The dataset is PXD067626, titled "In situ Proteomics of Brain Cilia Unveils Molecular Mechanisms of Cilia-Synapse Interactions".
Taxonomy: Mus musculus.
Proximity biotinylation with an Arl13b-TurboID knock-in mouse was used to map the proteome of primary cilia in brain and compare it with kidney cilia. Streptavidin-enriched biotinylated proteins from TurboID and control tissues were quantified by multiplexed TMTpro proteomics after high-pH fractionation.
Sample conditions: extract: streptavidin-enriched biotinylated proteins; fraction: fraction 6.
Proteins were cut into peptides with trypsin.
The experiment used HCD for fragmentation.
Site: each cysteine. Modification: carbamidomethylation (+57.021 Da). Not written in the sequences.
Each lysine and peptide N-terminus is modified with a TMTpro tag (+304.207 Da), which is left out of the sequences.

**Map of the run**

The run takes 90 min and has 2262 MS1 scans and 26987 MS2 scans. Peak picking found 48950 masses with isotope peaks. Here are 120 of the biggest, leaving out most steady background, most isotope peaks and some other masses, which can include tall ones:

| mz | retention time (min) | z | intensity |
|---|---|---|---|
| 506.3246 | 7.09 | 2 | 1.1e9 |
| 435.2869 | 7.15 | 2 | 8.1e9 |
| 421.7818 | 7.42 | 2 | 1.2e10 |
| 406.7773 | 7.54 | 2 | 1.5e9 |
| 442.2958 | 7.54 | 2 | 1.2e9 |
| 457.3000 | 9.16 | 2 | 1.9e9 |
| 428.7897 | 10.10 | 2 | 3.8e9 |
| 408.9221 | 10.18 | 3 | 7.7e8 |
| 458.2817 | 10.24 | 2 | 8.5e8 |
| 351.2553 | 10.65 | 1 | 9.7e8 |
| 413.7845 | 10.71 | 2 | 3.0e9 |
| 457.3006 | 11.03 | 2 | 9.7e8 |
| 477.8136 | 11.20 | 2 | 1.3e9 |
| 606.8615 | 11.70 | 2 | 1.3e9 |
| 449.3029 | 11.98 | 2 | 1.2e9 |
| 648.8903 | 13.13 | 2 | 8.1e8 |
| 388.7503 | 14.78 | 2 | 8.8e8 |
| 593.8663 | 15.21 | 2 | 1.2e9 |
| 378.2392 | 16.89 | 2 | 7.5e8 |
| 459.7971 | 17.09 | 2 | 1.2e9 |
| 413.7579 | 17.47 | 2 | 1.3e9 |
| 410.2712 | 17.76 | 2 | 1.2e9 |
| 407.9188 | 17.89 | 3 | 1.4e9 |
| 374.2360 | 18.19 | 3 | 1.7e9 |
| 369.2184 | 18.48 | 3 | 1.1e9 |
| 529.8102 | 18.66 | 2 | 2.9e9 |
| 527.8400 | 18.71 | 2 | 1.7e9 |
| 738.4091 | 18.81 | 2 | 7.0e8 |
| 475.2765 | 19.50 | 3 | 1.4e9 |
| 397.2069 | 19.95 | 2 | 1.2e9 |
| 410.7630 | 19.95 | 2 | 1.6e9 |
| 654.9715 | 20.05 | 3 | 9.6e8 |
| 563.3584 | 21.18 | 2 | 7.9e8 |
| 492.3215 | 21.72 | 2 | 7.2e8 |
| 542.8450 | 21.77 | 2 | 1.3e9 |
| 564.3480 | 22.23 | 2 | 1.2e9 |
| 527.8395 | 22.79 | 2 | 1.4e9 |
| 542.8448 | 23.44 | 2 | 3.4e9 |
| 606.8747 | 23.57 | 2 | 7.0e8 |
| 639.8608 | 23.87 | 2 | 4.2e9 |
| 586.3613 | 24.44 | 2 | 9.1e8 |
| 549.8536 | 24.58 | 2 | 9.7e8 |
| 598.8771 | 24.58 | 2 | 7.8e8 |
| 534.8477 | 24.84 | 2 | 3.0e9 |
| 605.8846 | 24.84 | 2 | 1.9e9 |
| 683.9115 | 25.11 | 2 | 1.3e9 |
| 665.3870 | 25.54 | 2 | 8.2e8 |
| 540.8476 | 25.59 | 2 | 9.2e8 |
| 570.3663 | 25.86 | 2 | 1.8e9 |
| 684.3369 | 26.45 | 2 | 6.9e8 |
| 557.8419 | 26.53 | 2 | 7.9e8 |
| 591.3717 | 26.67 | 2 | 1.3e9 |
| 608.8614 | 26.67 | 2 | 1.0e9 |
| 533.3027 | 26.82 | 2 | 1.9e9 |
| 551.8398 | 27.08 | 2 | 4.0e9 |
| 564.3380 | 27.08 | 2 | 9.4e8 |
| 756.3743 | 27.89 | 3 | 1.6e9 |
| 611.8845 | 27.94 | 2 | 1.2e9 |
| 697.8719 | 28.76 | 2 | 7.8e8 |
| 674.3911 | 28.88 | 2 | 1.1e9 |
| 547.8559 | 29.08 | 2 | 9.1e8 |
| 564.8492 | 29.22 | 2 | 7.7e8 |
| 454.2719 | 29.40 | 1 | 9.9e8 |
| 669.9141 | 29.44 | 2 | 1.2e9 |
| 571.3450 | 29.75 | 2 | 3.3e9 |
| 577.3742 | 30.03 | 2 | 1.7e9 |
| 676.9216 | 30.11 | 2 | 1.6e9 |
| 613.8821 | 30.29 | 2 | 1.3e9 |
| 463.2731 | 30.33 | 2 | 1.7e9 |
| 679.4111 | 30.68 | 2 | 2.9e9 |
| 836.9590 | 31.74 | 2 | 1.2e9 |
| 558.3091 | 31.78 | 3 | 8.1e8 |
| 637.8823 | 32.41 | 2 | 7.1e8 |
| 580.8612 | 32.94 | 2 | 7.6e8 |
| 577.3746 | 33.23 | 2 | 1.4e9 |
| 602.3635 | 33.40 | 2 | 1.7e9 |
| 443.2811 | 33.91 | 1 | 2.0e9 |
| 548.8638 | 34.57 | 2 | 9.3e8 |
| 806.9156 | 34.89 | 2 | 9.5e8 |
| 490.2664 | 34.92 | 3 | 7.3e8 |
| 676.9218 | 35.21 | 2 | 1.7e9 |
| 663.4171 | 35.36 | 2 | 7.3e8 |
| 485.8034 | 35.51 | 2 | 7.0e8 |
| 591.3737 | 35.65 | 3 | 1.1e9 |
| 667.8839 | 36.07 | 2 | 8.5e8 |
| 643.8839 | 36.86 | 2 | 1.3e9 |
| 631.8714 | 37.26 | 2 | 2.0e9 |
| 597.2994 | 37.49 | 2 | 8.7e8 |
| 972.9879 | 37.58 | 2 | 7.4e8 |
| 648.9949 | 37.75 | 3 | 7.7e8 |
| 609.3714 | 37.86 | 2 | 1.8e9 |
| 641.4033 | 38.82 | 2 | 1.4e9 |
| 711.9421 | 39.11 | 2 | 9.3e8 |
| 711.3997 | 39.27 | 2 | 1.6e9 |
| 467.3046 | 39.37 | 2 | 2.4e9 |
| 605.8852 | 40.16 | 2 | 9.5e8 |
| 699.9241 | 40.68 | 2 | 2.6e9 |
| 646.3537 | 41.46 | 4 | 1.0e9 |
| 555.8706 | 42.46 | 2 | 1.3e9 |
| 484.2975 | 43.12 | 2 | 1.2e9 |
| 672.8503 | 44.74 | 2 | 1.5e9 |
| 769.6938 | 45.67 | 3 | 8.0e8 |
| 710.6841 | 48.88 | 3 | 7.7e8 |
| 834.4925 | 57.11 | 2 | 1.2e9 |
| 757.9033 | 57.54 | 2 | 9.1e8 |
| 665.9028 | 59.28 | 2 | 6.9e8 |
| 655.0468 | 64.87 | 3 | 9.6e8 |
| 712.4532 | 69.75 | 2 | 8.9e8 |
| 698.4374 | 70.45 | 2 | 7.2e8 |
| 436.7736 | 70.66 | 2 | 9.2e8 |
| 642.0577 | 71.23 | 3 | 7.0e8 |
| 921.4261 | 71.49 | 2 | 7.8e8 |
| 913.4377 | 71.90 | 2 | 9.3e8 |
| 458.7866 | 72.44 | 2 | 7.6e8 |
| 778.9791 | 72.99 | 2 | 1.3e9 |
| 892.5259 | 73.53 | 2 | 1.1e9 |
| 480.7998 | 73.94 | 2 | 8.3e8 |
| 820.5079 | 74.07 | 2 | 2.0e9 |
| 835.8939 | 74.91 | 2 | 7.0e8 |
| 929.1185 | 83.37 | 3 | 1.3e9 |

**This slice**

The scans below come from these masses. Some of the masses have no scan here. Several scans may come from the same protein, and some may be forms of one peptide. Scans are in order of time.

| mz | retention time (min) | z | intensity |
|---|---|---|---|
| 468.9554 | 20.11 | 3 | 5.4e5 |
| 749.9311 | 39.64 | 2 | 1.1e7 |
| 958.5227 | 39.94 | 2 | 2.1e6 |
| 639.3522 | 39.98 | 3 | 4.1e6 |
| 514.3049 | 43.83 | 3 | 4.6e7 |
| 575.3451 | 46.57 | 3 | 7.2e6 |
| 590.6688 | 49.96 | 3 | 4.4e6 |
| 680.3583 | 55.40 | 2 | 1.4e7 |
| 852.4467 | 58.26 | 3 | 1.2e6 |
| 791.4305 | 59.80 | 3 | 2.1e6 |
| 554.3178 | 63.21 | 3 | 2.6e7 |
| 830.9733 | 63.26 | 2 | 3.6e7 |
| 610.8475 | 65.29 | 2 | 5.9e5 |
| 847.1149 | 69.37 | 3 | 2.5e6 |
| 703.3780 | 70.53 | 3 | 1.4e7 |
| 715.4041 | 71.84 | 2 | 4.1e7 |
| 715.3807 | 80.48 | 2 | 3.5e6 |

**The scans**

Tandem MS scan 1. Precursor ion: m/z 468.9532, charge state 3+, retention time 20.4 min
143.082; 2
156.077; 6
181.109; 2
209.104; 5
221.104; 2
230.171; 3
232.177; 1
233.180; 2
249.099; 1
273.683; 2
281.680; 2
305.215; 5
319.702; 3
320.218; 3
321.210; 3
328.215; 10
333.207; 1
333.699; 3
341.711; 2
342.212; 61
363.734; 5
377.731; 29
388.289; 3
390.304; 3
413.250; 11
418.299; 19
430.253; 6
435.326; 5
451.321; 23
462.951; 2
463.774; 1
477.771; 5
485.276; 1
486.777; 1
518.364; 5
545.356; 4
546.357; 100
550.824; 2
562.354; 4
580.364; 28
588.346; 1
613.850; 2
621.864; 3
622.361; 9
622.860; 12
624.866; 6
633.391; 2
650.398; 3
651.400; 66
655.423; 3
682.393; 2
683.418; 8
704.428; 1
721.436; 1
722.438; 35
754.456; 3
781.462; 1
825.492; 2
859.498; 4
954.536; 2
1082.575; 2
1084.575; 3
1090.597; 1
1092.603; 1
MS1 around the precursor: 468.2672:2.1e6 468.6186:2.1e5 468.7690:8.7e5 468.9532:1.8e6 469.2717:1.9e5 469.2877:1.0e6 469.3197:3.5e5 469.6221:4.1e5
Peak labels: 451.321 y1 +K, 580.364 y2 +E, 651.400 y3 +A, 722.438 y4 +A, 859.498 y5 +H, 430.253 y5^2, 418.299 b1 +L, 546.357 b2 +Q, 683.418 b3 +H, 342.212 b3^2, 754.456 b4 +A, 377.731 b4^2, 825.492 b5 +A, 413.250 b5^2, 954.536 b6 +E, 477.771 b6^2, 562.354 y2-H2O, 281.680 y2-H2O^2, 633.391 y3-H2O, 704.428 y4-H2O, 485.276 y6-H2O^2, 333.207 b3-H2O^2, 333.699 b3-NH3^2, 390.304 a1, 518.364 a2, 655.423 a3, 462.951 parent-H2O^3, 143.082 internal AA, 181.109 internal HA-CO, 209.104 internal HA, 305.215 whole tag
Proposed sequence: LQHAAEK
Certainty: almost certain
Lower-ranked matches: -
Source protein: Adhesion G protein-coupled receptor B1 (Adgrb1, Q3UHD1)

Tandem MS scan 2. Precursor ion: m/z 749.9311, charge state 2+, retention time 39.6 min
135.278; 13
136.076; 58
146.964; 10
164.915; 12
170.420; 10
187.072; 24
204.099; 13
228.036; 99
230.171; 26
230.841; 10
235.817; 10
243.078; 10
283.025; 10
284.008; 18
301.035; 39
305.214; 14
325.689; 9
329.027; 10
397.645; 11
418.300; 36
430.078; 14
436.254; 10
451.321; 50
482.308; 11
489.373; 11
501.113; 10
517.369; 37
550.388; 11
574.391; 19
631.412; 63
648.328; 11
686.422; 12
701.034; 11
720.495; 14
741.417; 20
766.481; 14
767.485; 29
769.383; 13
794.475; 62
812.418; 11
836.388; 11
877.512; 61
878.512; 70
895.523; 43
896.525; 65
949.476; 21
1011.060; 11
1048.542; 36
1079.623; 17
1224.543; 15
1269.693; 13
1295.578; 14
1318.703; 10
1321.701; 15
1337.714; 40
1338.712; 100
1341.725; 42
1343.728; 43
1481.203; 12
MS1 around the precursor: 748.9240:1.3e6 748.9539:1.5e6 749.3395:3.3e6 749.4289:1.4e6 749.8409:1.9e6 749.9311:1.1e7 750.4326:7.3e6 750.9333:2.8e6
Peak labels: 451.321 y1 +K, 550.388 y2 +V, 720.495 y4 +GL, 1079.623 y7 +NNM, 648.328 b3 +DNN, 836.388 b5 +MG, 949.476 b6 +L, 1048.542 b7 +V, 741.417 parent-NH3^2, 305.214 whole tag
Proposed sequence: DNNMGLVK
Certainty: more likely than not
Lower-ranked matches: -
Source protein: COP9 signalosome complex subunit 3 (Cops3, O88543), if the peptide is right

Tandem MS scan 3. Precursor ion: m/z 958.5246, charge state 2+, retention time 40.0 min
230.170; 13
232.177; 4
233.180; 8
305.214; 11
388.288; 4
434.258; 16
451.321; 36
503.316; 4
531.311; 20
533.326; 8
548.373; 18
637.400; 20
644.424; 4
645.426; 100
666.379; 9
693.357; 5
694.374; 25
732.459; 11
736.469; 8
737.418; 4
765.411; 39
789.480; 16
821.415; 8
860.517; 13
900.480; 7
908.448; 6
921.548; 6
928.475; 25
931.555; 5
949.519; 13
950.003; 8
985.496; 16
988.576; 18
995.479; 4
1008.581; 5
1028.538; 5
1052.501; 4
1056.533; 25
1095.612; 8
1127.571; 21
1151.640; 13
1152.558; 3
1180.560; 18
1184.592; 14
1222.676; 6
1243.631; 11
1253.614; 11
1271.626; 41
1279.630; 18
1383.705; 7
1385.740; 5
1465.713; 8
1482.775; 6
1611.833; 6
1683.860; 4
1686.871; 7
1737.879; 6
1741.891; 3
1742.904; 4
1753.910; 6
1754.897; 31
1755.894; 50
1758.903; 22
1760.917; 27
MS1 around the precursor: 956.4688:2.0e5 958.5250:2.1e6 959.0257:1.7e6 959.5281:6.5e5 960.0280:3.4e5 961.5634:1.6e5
Peak labels: 451.321 y1 +K, 548.373 y2 +P, 645.426 y3 +P, 732.459 y4 +S, 789.480 y5 +G, 860.517 y6 +A, 931.555 y7 +A, 988.576 y8 +G, 1151.640 y9 +Y, 1222.676 y10 +A, 1385.740 y11 +Y, 531.311 b2 +PE, 694.374 b3 +Y, 765.411 b4 +A, 928.475 b5 +Y, 985.496 b6 +G, 1056.533 b7 +A, 1127.571 b8 +A, 1184.592 b9 +G, 1271.626 b10 +S, 1253.614 b10-H2O, 503.316 a2, 666.379 a3, 737.418 a4, 900.480 a5, 1028.538 a7, 1243.631 a10, 949.519 parent-H2O^2, 950.003 parent-NH3^2, 305.214 whole tag
Proposed sequence: PEYAYGAAGSPPK
Certainty: almost certain
Lower-ranked matches: -
Source protein: Peptidyl-prolyl cis-trans isomerase FKBP4 (Fkbp4, P30416)

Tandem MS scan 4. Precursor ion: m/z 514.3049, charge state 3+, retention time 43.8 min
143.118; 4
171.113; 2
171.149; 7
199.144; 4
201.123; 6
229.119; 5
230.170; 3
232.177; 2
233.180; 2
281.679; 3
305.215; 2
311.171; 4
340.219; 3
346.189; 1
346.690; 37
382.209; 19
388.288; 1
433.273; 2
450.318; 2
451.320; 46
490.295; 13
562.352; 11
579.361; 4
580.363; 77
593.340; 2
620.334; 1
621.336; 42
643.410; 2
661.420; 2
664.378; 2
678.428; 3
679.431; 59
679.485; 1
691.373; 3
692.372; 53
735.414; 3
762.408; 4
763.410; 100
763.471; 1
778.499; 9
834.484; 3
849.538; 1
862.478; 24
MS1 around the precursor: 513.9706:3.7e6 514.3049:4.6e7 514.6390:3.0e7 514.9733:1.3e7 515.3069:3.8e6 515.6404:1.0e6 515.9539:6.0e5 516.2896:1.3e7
Peak labels: 451.320 y1 +K, 580.363 y2 +E, 679.431 y3 +V, 340.219 y3^2, 778.499 y4 +V, 849.538 y5 +A, 433.273 b2 +GA, 490.295 b3 +G, 621.336 b4 +M, 692.372 b5 +A, 763.410 b6 +A, 862.478 b7 +V, 562.352 y2-H2O, 281.679 y2-H2O^2, 661.420 y3-H2O, 593.340 a4, 664.378 a5, 735.414 a6, 834.484 a7, 143.118 internal AV-CO, 171.113 internal AV, 171.149 internal VV-CO, 199.144 internal VV, 201.123 internal VE-CO, 229.119 internal VE, 305.215 whole tag
Proposed sequence: GAGMAAVVEK
Certainty: almost certain
Lower-ranked matches: -
Source protein: Hexokinase-1 (Hk1, P17710)

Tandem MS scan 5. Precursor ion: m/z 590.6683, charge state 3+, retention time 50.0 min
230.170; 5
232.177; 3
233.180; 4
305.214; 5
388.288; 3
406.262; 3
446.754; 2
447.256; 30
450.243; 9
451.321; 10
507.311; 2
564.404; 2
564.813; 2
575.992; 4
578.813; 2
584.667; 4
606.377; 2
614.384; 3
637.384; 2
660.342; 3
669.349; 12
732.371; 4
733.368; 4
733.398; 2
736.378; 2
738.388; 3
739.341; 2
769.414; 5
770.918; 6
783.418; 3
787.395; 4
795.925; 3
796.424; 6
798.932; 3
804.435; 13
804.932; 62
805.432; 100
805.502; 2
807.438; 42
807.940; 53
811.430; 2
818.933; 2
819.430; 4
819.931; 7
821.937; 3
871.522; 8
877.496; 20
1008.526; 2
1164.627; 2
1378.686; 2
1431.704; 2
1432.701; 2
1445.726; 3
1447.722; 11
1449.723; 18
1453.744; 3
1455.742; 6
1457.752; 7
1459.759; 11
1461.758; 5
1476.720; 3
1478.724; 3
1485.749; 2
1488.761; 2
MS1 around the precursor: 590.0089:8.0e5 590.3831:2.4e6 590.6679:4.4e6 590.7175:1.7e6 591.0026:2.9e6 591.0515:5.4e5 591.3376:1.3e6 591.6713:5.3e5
Peak labels: 451.321 y1 +K, 614.384 y2 +Y, 871.522 y5 +GSL, 1008.526 y6 +D(na), 1164.627 y8 +GV, 406.262 b1 +T, 507.311 b2 +T, 606.377 b3 +V, 584.667 parent-H2O^3, 305.214 whole tag
Proposed sequence: TTVGVDGSLYK with a sodium ion in place of a proton (+21.982 Da); the site is not settled
Certainty: about even
Lower-ranked matches: -
Source protein: Hexokinase-1 (Hk1, P17710), if the peptide is right

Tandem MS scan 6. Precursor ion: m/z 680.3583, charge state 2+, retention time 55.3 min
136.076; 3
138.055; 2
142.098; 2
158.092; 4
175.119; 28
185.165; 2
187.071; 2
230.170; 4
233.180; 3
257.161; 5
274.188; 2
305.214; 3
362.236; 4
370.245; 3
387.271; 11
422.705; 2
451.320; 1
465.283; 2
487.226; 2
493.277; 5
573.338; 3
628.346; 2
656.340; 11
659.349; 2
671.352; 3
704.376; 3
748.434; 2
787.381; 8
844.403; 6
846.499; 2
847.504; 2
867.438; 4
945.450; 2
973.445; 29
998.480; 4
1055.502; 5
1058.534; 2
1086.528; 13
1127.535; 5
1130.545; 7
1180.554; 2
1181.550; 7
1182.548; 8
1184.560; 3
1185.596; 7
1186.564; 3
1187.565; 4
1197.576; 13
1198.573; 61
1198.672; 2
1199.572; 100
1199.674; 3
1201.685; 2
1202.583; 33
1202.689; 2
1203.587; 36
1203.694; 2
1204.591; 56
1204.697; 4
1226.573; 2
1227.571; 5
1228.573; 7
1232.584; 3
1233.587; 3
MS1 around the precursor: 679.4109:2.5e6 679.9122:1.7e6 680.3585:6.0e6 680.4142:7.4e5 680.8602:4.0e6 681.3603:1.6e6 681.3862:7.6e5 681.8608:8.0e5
Peak labels: 175.119 y1 +R, 274.188 y2 +V, 387.271 y3 +L, 573.338 y5 +GE, 704.376 y6 +M, 867.438 y7 +Y, 998.480 y8 +M, 362.236 b1 +G, 493.277 b2 +M, 656.340 b3 +Y, 787.381 b4 +M, 844.403 b5 +G, 973.445 b6 +E, 1086.528 b7 +L, 1185.596 b8 +V, 158.092 y1-NH3, 257.161 y2-NH3, 370.245 y3-NH3, 465.283 a2, 628.346 a3, 945.450 a6, 1058.534 a7, 671.352 parent-H2O^2, 136.076 imm(Y), 305.214 whole tag
Proposed sequence: GMYMGELVR
Certainty: almost certain
Lower-ranked matches: -
Source protein: Hexokinase-1 (Hk1, P17710) (or a close relative)

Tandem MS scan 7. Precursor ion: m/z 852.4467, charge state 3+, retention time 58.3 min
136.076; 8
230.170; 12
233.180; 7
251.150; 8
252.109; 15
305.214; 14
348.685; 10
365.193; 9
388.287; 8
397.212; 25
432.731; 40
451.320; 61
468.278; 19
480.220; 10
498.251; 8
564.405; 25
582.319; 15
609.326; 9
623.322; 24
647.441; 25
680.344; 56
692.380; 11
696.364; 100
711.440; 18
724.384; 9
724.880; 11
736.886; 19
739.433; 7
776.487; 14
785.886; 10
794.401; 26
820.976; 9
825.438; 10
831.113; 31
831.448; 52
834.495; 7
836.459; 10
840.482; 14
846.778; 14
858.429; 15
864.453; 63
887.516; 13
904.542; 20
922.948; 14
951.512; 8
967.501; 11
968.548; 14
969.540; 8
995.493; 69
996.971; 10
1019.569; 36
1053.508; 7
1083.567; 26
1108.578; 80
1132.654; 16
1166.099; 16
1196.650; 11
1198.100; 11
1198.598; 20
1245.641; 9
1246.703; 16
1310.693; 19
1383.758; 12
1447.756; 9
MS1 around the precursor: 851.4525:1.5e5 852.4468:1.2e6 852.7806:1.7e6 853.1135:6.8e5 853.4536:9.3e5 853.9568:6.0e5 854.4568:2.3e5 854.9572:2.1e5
Peak labels: 451.320 y1 +K, 564.405 y2 +L, 711.440 y3 +M(ox), 840.482 y4 +E, 968.548 y5 +Q, 1083.567 y6 +D, 1196.650 y7 +I, 1310.693 y8 +N, 1447.756 y9 +H, 724.384 y9^2, 468.278 b1 +Y, 582.319 b2 +N, 696.364 b3 +N, 864.453 b5 +PA, 995.493 b6 +M, 1108.578 b7 +L, 1245.641 b8 +H, 623.322 b8^2, 680.344 b9^2 +N, 736.886 b10^2 +I, 794.401 b11^2 +D, 858.429 b12^2 +Q, 922.948 b13^2 +E, 647.441 y3-CH4SO, 776.487 y4-CH4SO, 904.542 y5-CH4SO, 951.512 y5-NH3, 1019.569 y6-CH4SO, 1132.654 y7-CH4SO, 1246.703 y8-CH4SO, 1383.758 y9-CH4SO, 692.380 y9-CH4SO^2, 785.886 b11-NH3^2, 836.459 a5, 967.501 a6, 831.113 parent-CH4SO^3, 846.778 parent-NH3^3, 251.150 internal LH, 252.109 internal HN, 365.193 internal LHN, 480.220 internal HNID, 136.076 imm(Y), 305.214 whole tag, 724.880 y9^2 iso1, 831.448 parent-CH4SO^3 iso1
Proposed sequence: YNNPAMLHNIDQEM(ox)LK
Certainty: almost certain
Lower-ranked matches: -
Source protein: COP9 signalosome complex subunit 3 (Cops3, O88543)

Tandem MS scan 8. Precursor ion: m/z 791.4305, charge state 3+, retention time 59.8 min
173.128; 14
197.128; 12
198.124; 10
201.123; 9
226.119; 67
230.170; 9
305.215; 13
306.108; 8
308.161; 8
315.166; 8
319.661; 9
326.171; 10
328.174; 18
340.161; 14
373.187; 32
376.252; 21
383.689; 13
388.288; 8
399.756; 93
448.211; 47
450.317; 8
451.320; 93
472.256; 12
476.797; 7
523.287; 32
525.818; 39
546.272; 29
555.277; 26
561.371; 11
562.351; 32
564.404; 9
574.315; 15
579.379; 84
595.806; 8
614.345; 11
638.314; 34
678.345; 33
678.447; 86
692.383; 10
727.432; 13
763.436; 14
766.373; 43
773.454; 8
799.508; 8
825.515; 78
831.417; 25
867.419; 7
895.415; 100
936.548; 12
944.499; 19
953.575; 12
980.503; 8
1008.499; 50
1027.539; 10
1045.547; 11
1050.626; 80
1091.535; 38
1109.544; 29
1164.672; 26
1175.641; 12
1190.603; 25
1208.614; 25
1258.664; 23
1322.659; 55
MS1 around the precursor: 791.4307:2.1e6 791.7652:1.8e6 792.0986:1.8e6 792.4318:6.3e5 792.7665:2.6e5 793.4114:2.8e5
Peak labels: 451.320 y1 +K, 579.379 y2 +Q, 678.447 y3 +V, 825.515 y4 +F, 953.575 y5 +Q, 1050.626 y6 +P, 525.818 y6^2, 1164.672 y7 +N, 376.252 b1 +A, 523.287 b2 +M(ox), 638.314 b3 +D, 766.373 b4 +Q, 895.415 b5 +E, 1008.499 b6 +I, 1109.544 b7 +T, 1208.614 b8 +V, 1322.659 b9 +N, 561.371 y2-H2O, 562.351 y2-NH3, 936.548 y5-NH3, 574.315 b3-CH4SO, 831.417 b5-CH4SO, 944.499 b6-CH4SO, 1045.547 b7-CH4SO, 1091.535 b7-H2O, 1190.603 b8-H2O, 1258.664 b9-CH4SO, 867.419 a5, 980.503 a6, 173.128 internal TV-CO, 198.124 internal PQ-CO, 201.123 internal TV, 226.119 internal PQ, 315.166 internal TVN, 340.161 internal NPQ, 373.187 internal PQF, 472.256 internal PQFV, 305.215 whole tag
Proposed sequence: AM(ox)DQEITVNPQFVQK
Certainty: almost certain
Lower-ranked matches: -
Source protein: COP9 signalosome complex subunit 3 (Cops3, O88543)

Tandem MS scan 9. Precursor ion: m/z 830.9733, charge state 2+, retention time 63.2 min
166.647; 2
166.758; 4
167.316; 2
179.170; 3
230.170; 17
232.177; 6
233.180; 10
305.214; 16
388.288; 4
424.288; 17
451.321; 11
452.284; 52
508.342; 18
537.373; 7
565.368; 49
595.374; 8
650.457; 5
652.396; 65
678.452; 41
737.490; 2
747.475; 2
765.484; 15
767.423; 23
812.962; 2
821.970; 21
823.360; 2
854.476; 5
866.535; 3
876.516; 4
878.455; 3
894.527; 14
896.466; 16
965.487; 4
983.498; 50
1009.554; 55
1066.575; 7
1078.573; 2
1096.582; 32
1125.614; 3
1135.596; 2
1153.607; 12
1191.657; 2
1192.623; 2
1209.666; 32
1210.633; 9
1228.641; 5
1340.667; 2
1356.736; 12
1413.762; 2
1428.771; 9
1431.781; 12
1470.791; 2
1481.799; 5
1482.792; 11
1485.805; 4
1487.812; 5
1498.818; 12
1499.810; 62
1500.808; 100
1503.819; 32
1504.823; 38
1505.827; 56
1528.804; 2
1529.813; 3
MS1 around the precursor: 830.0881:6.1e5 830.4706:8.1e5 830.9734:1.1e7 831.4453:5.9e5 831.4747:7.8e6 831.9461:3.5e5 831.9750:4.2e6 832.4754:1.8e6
Peak labels: 451.321 y1 +K, 508.342 y2 +G, 595.374 y3 +S, 652.396 y4 +G, 767.423 y5 +D, 896.466 y6 +E, 983.498 y7 +S, 1096.582 y8 +L, 1209.666 y9 +L, 452.284 b1 +F, 565.368 b2 +L, 678.452 b3 +L, 765.484 b4 +S, 894.527 b5 +E, 1009.554 b6 +D, 1066.575 b7 +G, 1153.607 b8 +S, 1210.633 b9 +G, 878.455 y6-H2O, 965.487 y7-H2O, 1078.573 y8-H2O, 1191.657 y9-H2O, 747.475 b4-H2O, 876.516 b5-H2O, 1135.596 b8-H2O, 1192.623 b9-H2O, 424.288 a1, 537.373 a2, 650.457 a3, 737.490 a4, 866.535 a5, 1125.614 a8, 821.970 parent-H2O^2, 305.214 whole tag
Proposed sequence: FLLSEDGSGK
Certainty: almost certain
Lower-ranked matches: -
Source protein: Hexokinase-1 (Hk1, P17710)

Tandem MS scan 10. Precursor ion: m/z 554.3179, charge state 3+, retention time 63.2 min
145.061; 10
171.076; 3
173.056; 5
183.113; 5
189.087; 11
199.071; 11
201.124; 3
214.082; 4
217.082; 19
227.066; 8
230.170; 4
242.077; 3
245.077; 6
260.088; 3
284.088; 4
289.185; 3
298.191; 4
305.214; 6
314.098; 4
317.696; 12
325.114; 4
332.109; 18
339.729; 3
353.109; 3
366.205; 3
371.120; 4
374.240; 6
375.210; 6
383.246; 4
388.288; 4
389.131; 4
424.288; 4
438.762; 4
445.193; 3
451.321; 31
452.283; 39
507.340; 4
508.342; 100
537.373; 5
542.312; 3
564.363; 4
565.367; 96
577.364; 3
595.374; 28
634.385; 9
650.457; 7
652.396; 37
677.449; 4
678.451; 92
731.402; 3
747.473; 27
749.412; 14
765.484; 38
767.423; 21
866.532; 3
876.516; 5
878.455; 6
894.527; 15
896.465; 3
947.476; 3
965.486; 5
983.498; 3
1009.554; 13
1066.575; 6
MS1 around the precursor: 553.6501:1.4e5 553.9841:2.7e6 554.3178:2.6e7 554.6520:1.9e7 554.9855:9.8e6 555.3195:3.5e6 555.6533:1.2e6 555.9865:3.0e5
The same neutral mass as scan 9, in a different charge state and at about the same time. Shared peaks include that scan's b7, y1, y2, y3, y4, y5, y6 and y7.
Peak labels: 451.321 y1 +K, 508.342 y2 +G, 595.374 y3 +S, 298.191 y3^2, 652.396 y4 +G, 767.423 y5 +D, 896.465 y6 +E, 983.498 y7 +S, 452.283 b1 +F, 565.367 b2 +L, 678.451 b3 +L, 765.484 b4 +S, 894.527 b5 +E, 1009.554 b6 +D, 1066.575 b7 +G, 577.364 y3-H2O, 289.185 y3-H2O^2, 634.385 y4-H2O, 317.696 y4-H2O^2, 749.412 y5-H2O, 375.210 y5-H2O^2, 878.455 y6-H2O, 965.486 y7-H2O, 747.473 b4-H2O, 876.516 b5-H2O, 424.288 a1, 537.373 a2, 650.457 a3, 866.532 a5, 145.061 internal GS, 173.056 internal DG, 183.113 internal LS-H2O, 189.087 internal SE-CO, 199.071 internal SE-H2O, 201.124 internal LS, 217.082 internal SE, 227.066 internal ED-H2O, 242.077 internal DGS-H2O, 245.077 internal ED, 260.088 internal DGS, 314.098 internal SED-H2O, 332.109 internal SED, 389.131 internal SEDG, 445.193 internal LSED, 305.214 whole tag
Proposed sequence: FLLSEDGSGK
Certainty: almost certain
Lower-ranked matches: -
Source protein: Hexokinase-1 (Hk1, P17710)

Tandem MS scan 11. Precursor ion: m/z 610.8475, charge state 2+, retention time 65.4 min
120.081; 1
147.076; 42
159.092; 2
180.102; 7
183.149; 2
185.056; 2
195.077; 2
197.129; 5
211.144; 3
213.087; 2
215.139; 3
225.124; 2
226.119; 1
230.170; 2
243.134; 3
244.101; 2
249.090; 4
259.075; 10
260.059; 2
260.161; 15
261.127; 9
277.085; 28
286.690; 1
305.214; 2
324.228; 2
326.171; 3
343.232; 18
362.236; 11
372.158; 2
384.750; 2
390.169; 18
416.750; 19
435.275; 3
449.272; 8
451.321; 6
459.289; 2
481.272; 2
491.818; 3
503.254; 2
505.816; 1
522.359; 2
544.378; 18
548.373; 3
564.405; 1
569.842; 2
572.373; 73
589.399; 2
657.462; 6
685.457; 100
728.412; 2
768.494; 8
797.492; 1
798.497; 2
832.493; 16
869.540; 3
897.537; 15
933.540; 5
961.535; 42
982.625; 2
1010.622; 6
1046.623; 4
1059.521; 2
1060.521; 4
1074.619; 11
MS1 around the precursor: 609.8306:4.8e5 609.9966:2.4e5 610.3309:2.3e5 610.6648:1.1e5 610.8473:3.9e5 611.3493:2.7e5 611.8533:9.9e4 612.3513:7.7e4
Peak labels: 147.076 y1 +Q, 260.161 y2 +L, 362.236 b1 +G, 459.289 b2 +P, 572.373 b3 +I, 685.457 b4 +L, 832.493 b5 +M(ox), 961.535 b6 +E, 1074.619 b7 +L, 243.134 y2-NH3, 768.494 b5-CH4SO, 897.537 b6-CH4SO, 1010.622 b7-CH4SO, 544.378 a3, 657.462 a4, 933.540 a6, 1046.623 a7, 183.149 internal PI-CO, 211.144 internal PI, 249.090 internal M(ox)E-CO, 259.075 internal M(ox)E-H2O, 261.127 internal LM(ox), 277.085 internal M(ox)E, 324.228 internal PIL, 372.158 internal LM(ox)E-H2O, 390.169 internal LM(ox)E, 503.254 internal ILM(ox)E, 305.214 whole tag
Proposed sequence: GPILM(ox)ELQ
Certainty: almost certain
Lower-ranked matches: -
Source protein: Pyruvate dehydrogenase E1 component subunit alpha, somatic form, mitochondrial (Pdha1, P35486)

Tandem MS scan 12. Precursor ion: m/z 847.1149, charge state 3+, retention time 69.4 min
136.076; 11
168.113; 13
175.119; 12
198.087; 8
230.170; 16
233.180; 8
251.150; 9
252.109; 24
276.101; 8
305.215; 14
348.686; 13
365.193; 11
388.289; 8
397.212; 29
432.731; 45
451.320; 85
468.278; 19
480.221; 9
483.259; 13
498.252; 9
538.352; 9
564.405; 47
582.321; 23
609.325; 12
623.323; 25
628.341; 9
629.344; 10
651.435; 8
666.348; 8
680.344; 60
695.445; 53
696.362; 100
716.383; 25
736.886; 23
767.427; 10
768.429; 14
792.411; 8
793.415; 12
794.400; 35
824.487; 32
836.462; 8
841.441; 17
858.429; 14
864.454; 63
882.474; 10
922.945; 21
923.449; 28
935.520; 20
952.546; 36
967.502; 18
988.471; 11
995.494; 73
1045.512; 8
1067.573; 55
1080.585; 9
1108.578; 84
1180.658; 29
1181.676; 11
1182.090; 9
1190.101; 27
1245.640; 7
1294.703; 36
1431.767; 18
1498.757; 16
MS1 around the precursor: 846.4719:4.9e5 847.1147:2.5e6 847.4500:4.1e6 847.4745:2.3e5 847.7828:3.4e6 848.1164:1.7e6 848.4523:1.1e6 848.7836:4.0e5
Against scan 7, this peptide measures about 16.00 Da lighter. Shared peaks include that scan's b8^2, b9^2, b10^2, b11^2, b12^2, b13^2, y1 and y2. Shifted by that mass: that scan's y3 to 695.445, y4 to 824.487, y5 to 952.546, y6 to 1067.573, y7 to 1180.658.
Peak labels: 451.320 y1 +K, 564.405 y2 +L, 695.445 y3 +M, 824.487 y4 +E, 952.546 y5 +Q, 1067.573 y6 +D, 1180.658 y7 +I, 1294.703 y8 +N, 1431.767 y9 +H, 716.383 y9^2, 468.278 b1 +Y, 582.321 b2 +N, 696.362 b3 +N, 793.415 b4 +P, 864.454 b5 +A, 995.494 b6 +M, 1108.578 b7 +L, 1245.640 b8 +H, 623.323 b8^2, 680.344 b9^2 +N, 736.886 b10^2 +I, 794.400 b11^2 +D, 858.429 b12^2 +Q, 922.945 b13^2 +E, 988.471 b14^2 +M, 935.520 y5-NH3, 836.462 a5, 967.502 a6, 1080.585 a7, 841.441 parent-NH3^3, 251.150 internal LH, 252.109 internal HN, 365.193 internal LHN, 480.221 internal HNID, 136.076 imm(Y), 305.215 whole tag, 923.449 b13^2 iso1
Proposed sequence: YNNPAMLHNIDQEMLK
Certainty: almost certain
Lower-ranked matches: -
Source protein: COP9 signalosome complex subunit 3 (Cops3, O88543)

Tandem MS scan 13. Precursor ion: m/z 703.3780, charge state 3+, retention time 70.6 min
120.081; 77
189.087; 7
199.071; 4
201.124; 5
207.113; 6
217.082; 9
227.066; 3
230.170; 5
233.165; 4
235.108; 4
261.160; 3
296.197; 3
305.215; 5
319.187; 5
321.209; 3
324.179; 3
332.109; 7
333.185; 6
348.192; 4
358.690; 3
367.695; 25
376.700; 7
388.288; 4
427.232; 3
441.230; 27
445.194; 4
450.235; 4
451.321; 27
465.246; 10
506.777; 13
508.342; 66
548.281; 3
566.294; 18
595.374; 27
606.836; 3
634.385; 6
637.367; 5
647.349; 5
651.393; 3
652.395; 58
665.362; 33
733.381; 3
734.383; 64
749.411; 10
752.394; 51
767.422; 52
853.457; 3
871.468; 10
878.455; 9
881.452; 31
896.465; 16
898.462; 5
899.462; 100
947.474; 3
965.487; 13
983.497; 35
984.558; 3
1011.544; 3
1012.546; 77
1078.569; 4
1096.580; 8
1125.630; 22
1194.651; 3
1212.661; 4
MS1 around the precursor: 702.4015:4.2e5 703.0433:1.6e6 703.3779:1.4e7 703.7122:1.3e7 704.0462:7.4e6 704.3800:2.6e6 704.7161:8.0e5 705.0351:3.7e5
Compared with scan 9, the neutral mass is about 447.18 Da heavier. Recurring here: that scan's y1, y2, y3, y4, y5, y6, y7 and y8. Shifted by that mass: scan 9's b1 to 899.462 (b5 here), b2 to 1012.546 (b6 here), b3 to 1125.630 (b7 here), b4 to 1212.661 (b8 here).
Peak labels: 451.321 y1 +K, 508.342 y2 +G, 595.374 y3 +S, 652.395 y4 +G, 767.422 y5 +D, 896.465 y6 +E, 983.497 y7 +S, 1096.580 y8 +L, 465.246 b1 +C, 566.294 b2 +T, 665.362 b3 +V, 752.394 b4 +S, 899.462 b5 +F, 1012.546 b6 +L, 1125.630 b7 +L, 1212.661 b8 +S, 634.385 y4-H2O, 749.411 y5-H2O, 878.455 y6-H2O, 965.487 y7-H2O, 1078.569 y8-H2O, 548.281 b2-H2O, 647.349 b3-H2O, 734.383 b4-H2O, 881.452 b5-H2O, 1194.651 b8-H2O, 637.367 a3, 871.468 a5, 984.558 a6, 189.087 internal SE-CO, 199.071 internal SE-H2O, 201.124 internal TV, 207.113 internal SF-CO, 217.082 internal SE, 233.165 internal FL-CO, 235.108 internal SF, 261.160 internal FL, 332.109 internal SED, 348.192 internal SFL, 445.194 internal LSED, 120.081 imm(F), 305.215 whole tag
Proposed sequence: CTVSFLLSEDGSGK
Certainty: almost certain
Lower-ranked matches: -
Source protein: Hexokinase-1 (Hk1, P17710)

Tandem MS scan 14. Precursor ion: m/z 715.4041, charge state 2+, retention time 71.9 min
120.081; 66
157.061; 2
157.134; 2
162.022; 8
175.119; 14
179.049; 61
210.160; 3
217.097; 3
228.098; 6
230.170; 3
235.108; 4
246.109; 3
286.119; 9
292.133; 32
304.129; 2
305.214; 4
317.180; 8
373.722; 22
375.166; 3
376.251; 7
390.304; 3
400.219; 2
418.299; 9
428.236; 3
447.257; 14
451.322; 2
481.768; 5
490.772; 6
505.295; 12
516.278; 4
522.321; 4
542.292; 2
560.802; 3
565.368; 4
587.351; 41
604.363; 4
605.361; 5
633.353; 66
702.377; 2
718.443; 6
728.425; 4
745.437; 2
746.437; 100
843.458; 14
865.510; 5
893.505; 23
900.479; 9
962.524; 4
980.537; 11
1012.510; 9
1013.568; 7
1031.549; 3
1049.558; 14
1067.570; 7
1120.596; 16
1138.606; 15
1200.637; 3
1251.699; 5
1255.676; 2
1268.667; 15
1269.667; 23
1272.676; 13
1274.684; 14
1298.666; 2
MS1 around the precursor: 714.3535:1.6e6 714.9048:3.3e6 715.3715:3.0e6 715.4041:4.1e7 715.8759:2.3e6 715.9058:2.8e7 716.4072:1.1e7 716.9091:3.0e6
Peak labels: 175.119 y1 +R, 587.351 y5, 702.377 y6 +D, 1012.510 y8 +FY, 418.299 b1 +I, 565.368 b2 +F, 728.425 b3 +Y, 843.458 b4 +D, 900.479 b5 +G, 1013.568 b6 +I, 400.219 y3-NH3, 390.304 a1, 120.081 imm(F), 305.214 whole tag
Proposed sequence: IFYDGILER
Certainty: almost certain
Lower-ranked matches: -
Source protein: N-acetylaspartate synthetase (Nat8l, Q3UGX3)

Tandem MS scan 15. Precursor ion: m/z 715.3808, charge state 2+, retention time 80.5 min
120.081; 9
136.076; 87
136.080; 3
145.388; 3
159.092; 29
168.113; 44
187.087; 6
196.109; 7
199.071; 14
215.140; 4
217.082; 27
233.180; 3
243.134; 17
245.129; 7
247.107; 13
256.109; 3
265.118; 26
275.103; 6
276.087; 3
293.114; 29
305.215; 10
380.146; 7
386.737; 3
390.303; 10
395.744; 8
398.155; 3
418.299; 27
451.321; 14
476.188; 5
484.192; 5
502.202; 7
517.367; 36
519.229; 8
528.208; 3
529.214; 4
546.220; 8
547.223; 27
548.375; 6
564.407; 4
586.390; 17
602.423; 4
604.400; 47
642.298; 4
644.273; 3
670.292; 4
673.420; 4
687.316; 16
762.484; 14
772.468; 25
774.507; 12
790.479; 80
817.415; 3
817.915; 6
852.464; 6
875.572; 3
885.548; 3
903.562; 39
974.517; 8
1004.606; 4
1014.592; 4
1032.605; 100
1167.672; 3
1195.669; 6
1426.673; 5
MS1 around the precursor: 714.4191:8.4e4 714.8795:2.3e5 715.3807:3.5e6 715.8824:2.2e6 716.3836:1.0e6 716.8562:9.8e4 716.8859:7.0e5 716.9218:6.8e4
Peak labels: 398.155 y3 +YES, 418.299 b1 +I, 517.367 b2 +V, 604.400 b3 +S, 790.479 b4 +W, 903.562 b5 +L, 1032.605 b6 +E, 1195.669 b7 +Y, 217.082 y2-H2O, 380.146 y3-H2O, 586.390 b3-H2O, 772.468 b4-H2O, 885.548 b5-H2O, 1014.592 b6-H2O, 390.303 a1, 762.484 a4, 875.572 a5, 1004.606 a6, 1167.672 a7, 215.140 internal LE-CO, 243.134 internal LE, 265.118 internal EY-CO, 275.103 internal EY-H2O, 293.114 internal EY, 136.076 imm(Y), 159.092 imm(W), 305.215 whole tag
Proposed sequence: IVSWLEYES
Certainty: almost certain
Lower-ranked matches: -
Source protein: Peptidyl-prolyl cis-trans isomerase FKBP4 (Fkbp4, P30416)

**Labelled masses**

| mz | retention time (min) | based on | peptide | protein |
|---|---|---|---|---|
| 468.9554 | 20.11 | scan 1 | LQHAAEK | Adgrb1 |
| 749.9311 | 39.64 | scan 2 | DNNMGLVK (uncertain) | Cops3, if the peptide is right |
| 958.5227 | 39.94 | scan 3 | PEYAYGAAGSPPK | Fkbp4 |
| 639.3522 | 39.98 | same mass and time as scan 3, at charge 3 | PEYAYGAAGSPPK | Fkbp4 |
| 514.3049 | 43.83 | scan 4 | GAGMAAVVEK | Hk1 |
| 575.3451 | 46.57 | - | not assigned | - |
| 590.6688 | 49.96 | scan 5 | TTVGVDGSLYK, carrying a sodium ion in place of a proton (+21.982 Da) at an undetermined site (only a guess) | Hk1, if the peptide is right |
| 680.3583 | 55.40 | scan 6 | GMYMGELVR | Hk1 (or a close relative) |
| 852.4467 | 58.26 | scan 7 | YNNPAMLHNIDQEM(ox)LK | Cops3 |
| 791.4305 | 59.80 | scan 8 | AM(ox)DQEITVNPQFVQK | Cops3 |
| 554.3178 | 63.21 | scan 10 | FLLSEDGSGK | Hk1 |
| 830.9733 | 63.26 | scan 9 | FLLSEDGSGK | Hk1 |
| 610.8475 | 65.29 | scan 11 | GPILM(ox)ELQ | Pdha1 |
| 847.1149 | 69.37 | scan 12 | YNNPAMLHNIDQEMLK | Cops3 |
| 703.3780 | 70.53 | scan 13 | CTVSFLLSEDGSGK | Hk1 |
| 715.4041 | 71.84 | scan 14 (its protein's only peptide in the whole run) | IFYDGILER | Nat8l (rests on one peptide) |
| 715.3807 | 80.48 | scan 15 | IVSWLEYES | Fkbp4 |

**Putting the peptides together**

- Scans 3 and 15: 2 peptides of Peptidyl-prolyl cis-trans isomerase FKBP4 (Fkbp4, P30416). These scans cover residues 109-121 and 296-304 of its 458 residues.
- Scans 4, 6, 9, 10 and 13: 4 peptides of Hexokinase-1 (Hk1, P17710). These scans cover residues 355-363, 891-900 and 942-955 of its 974 residues. 1 of the peptides could also come from a close relative. Scan 5 may belong here too.
- Scans 7, 8 and 12: 2 peptides of COP9 signalosome complex subunit 3 (Cops3, O88543). These scans cover residues 367-382 and 392-406 of its 423 residues. Scan 2 may belong here too.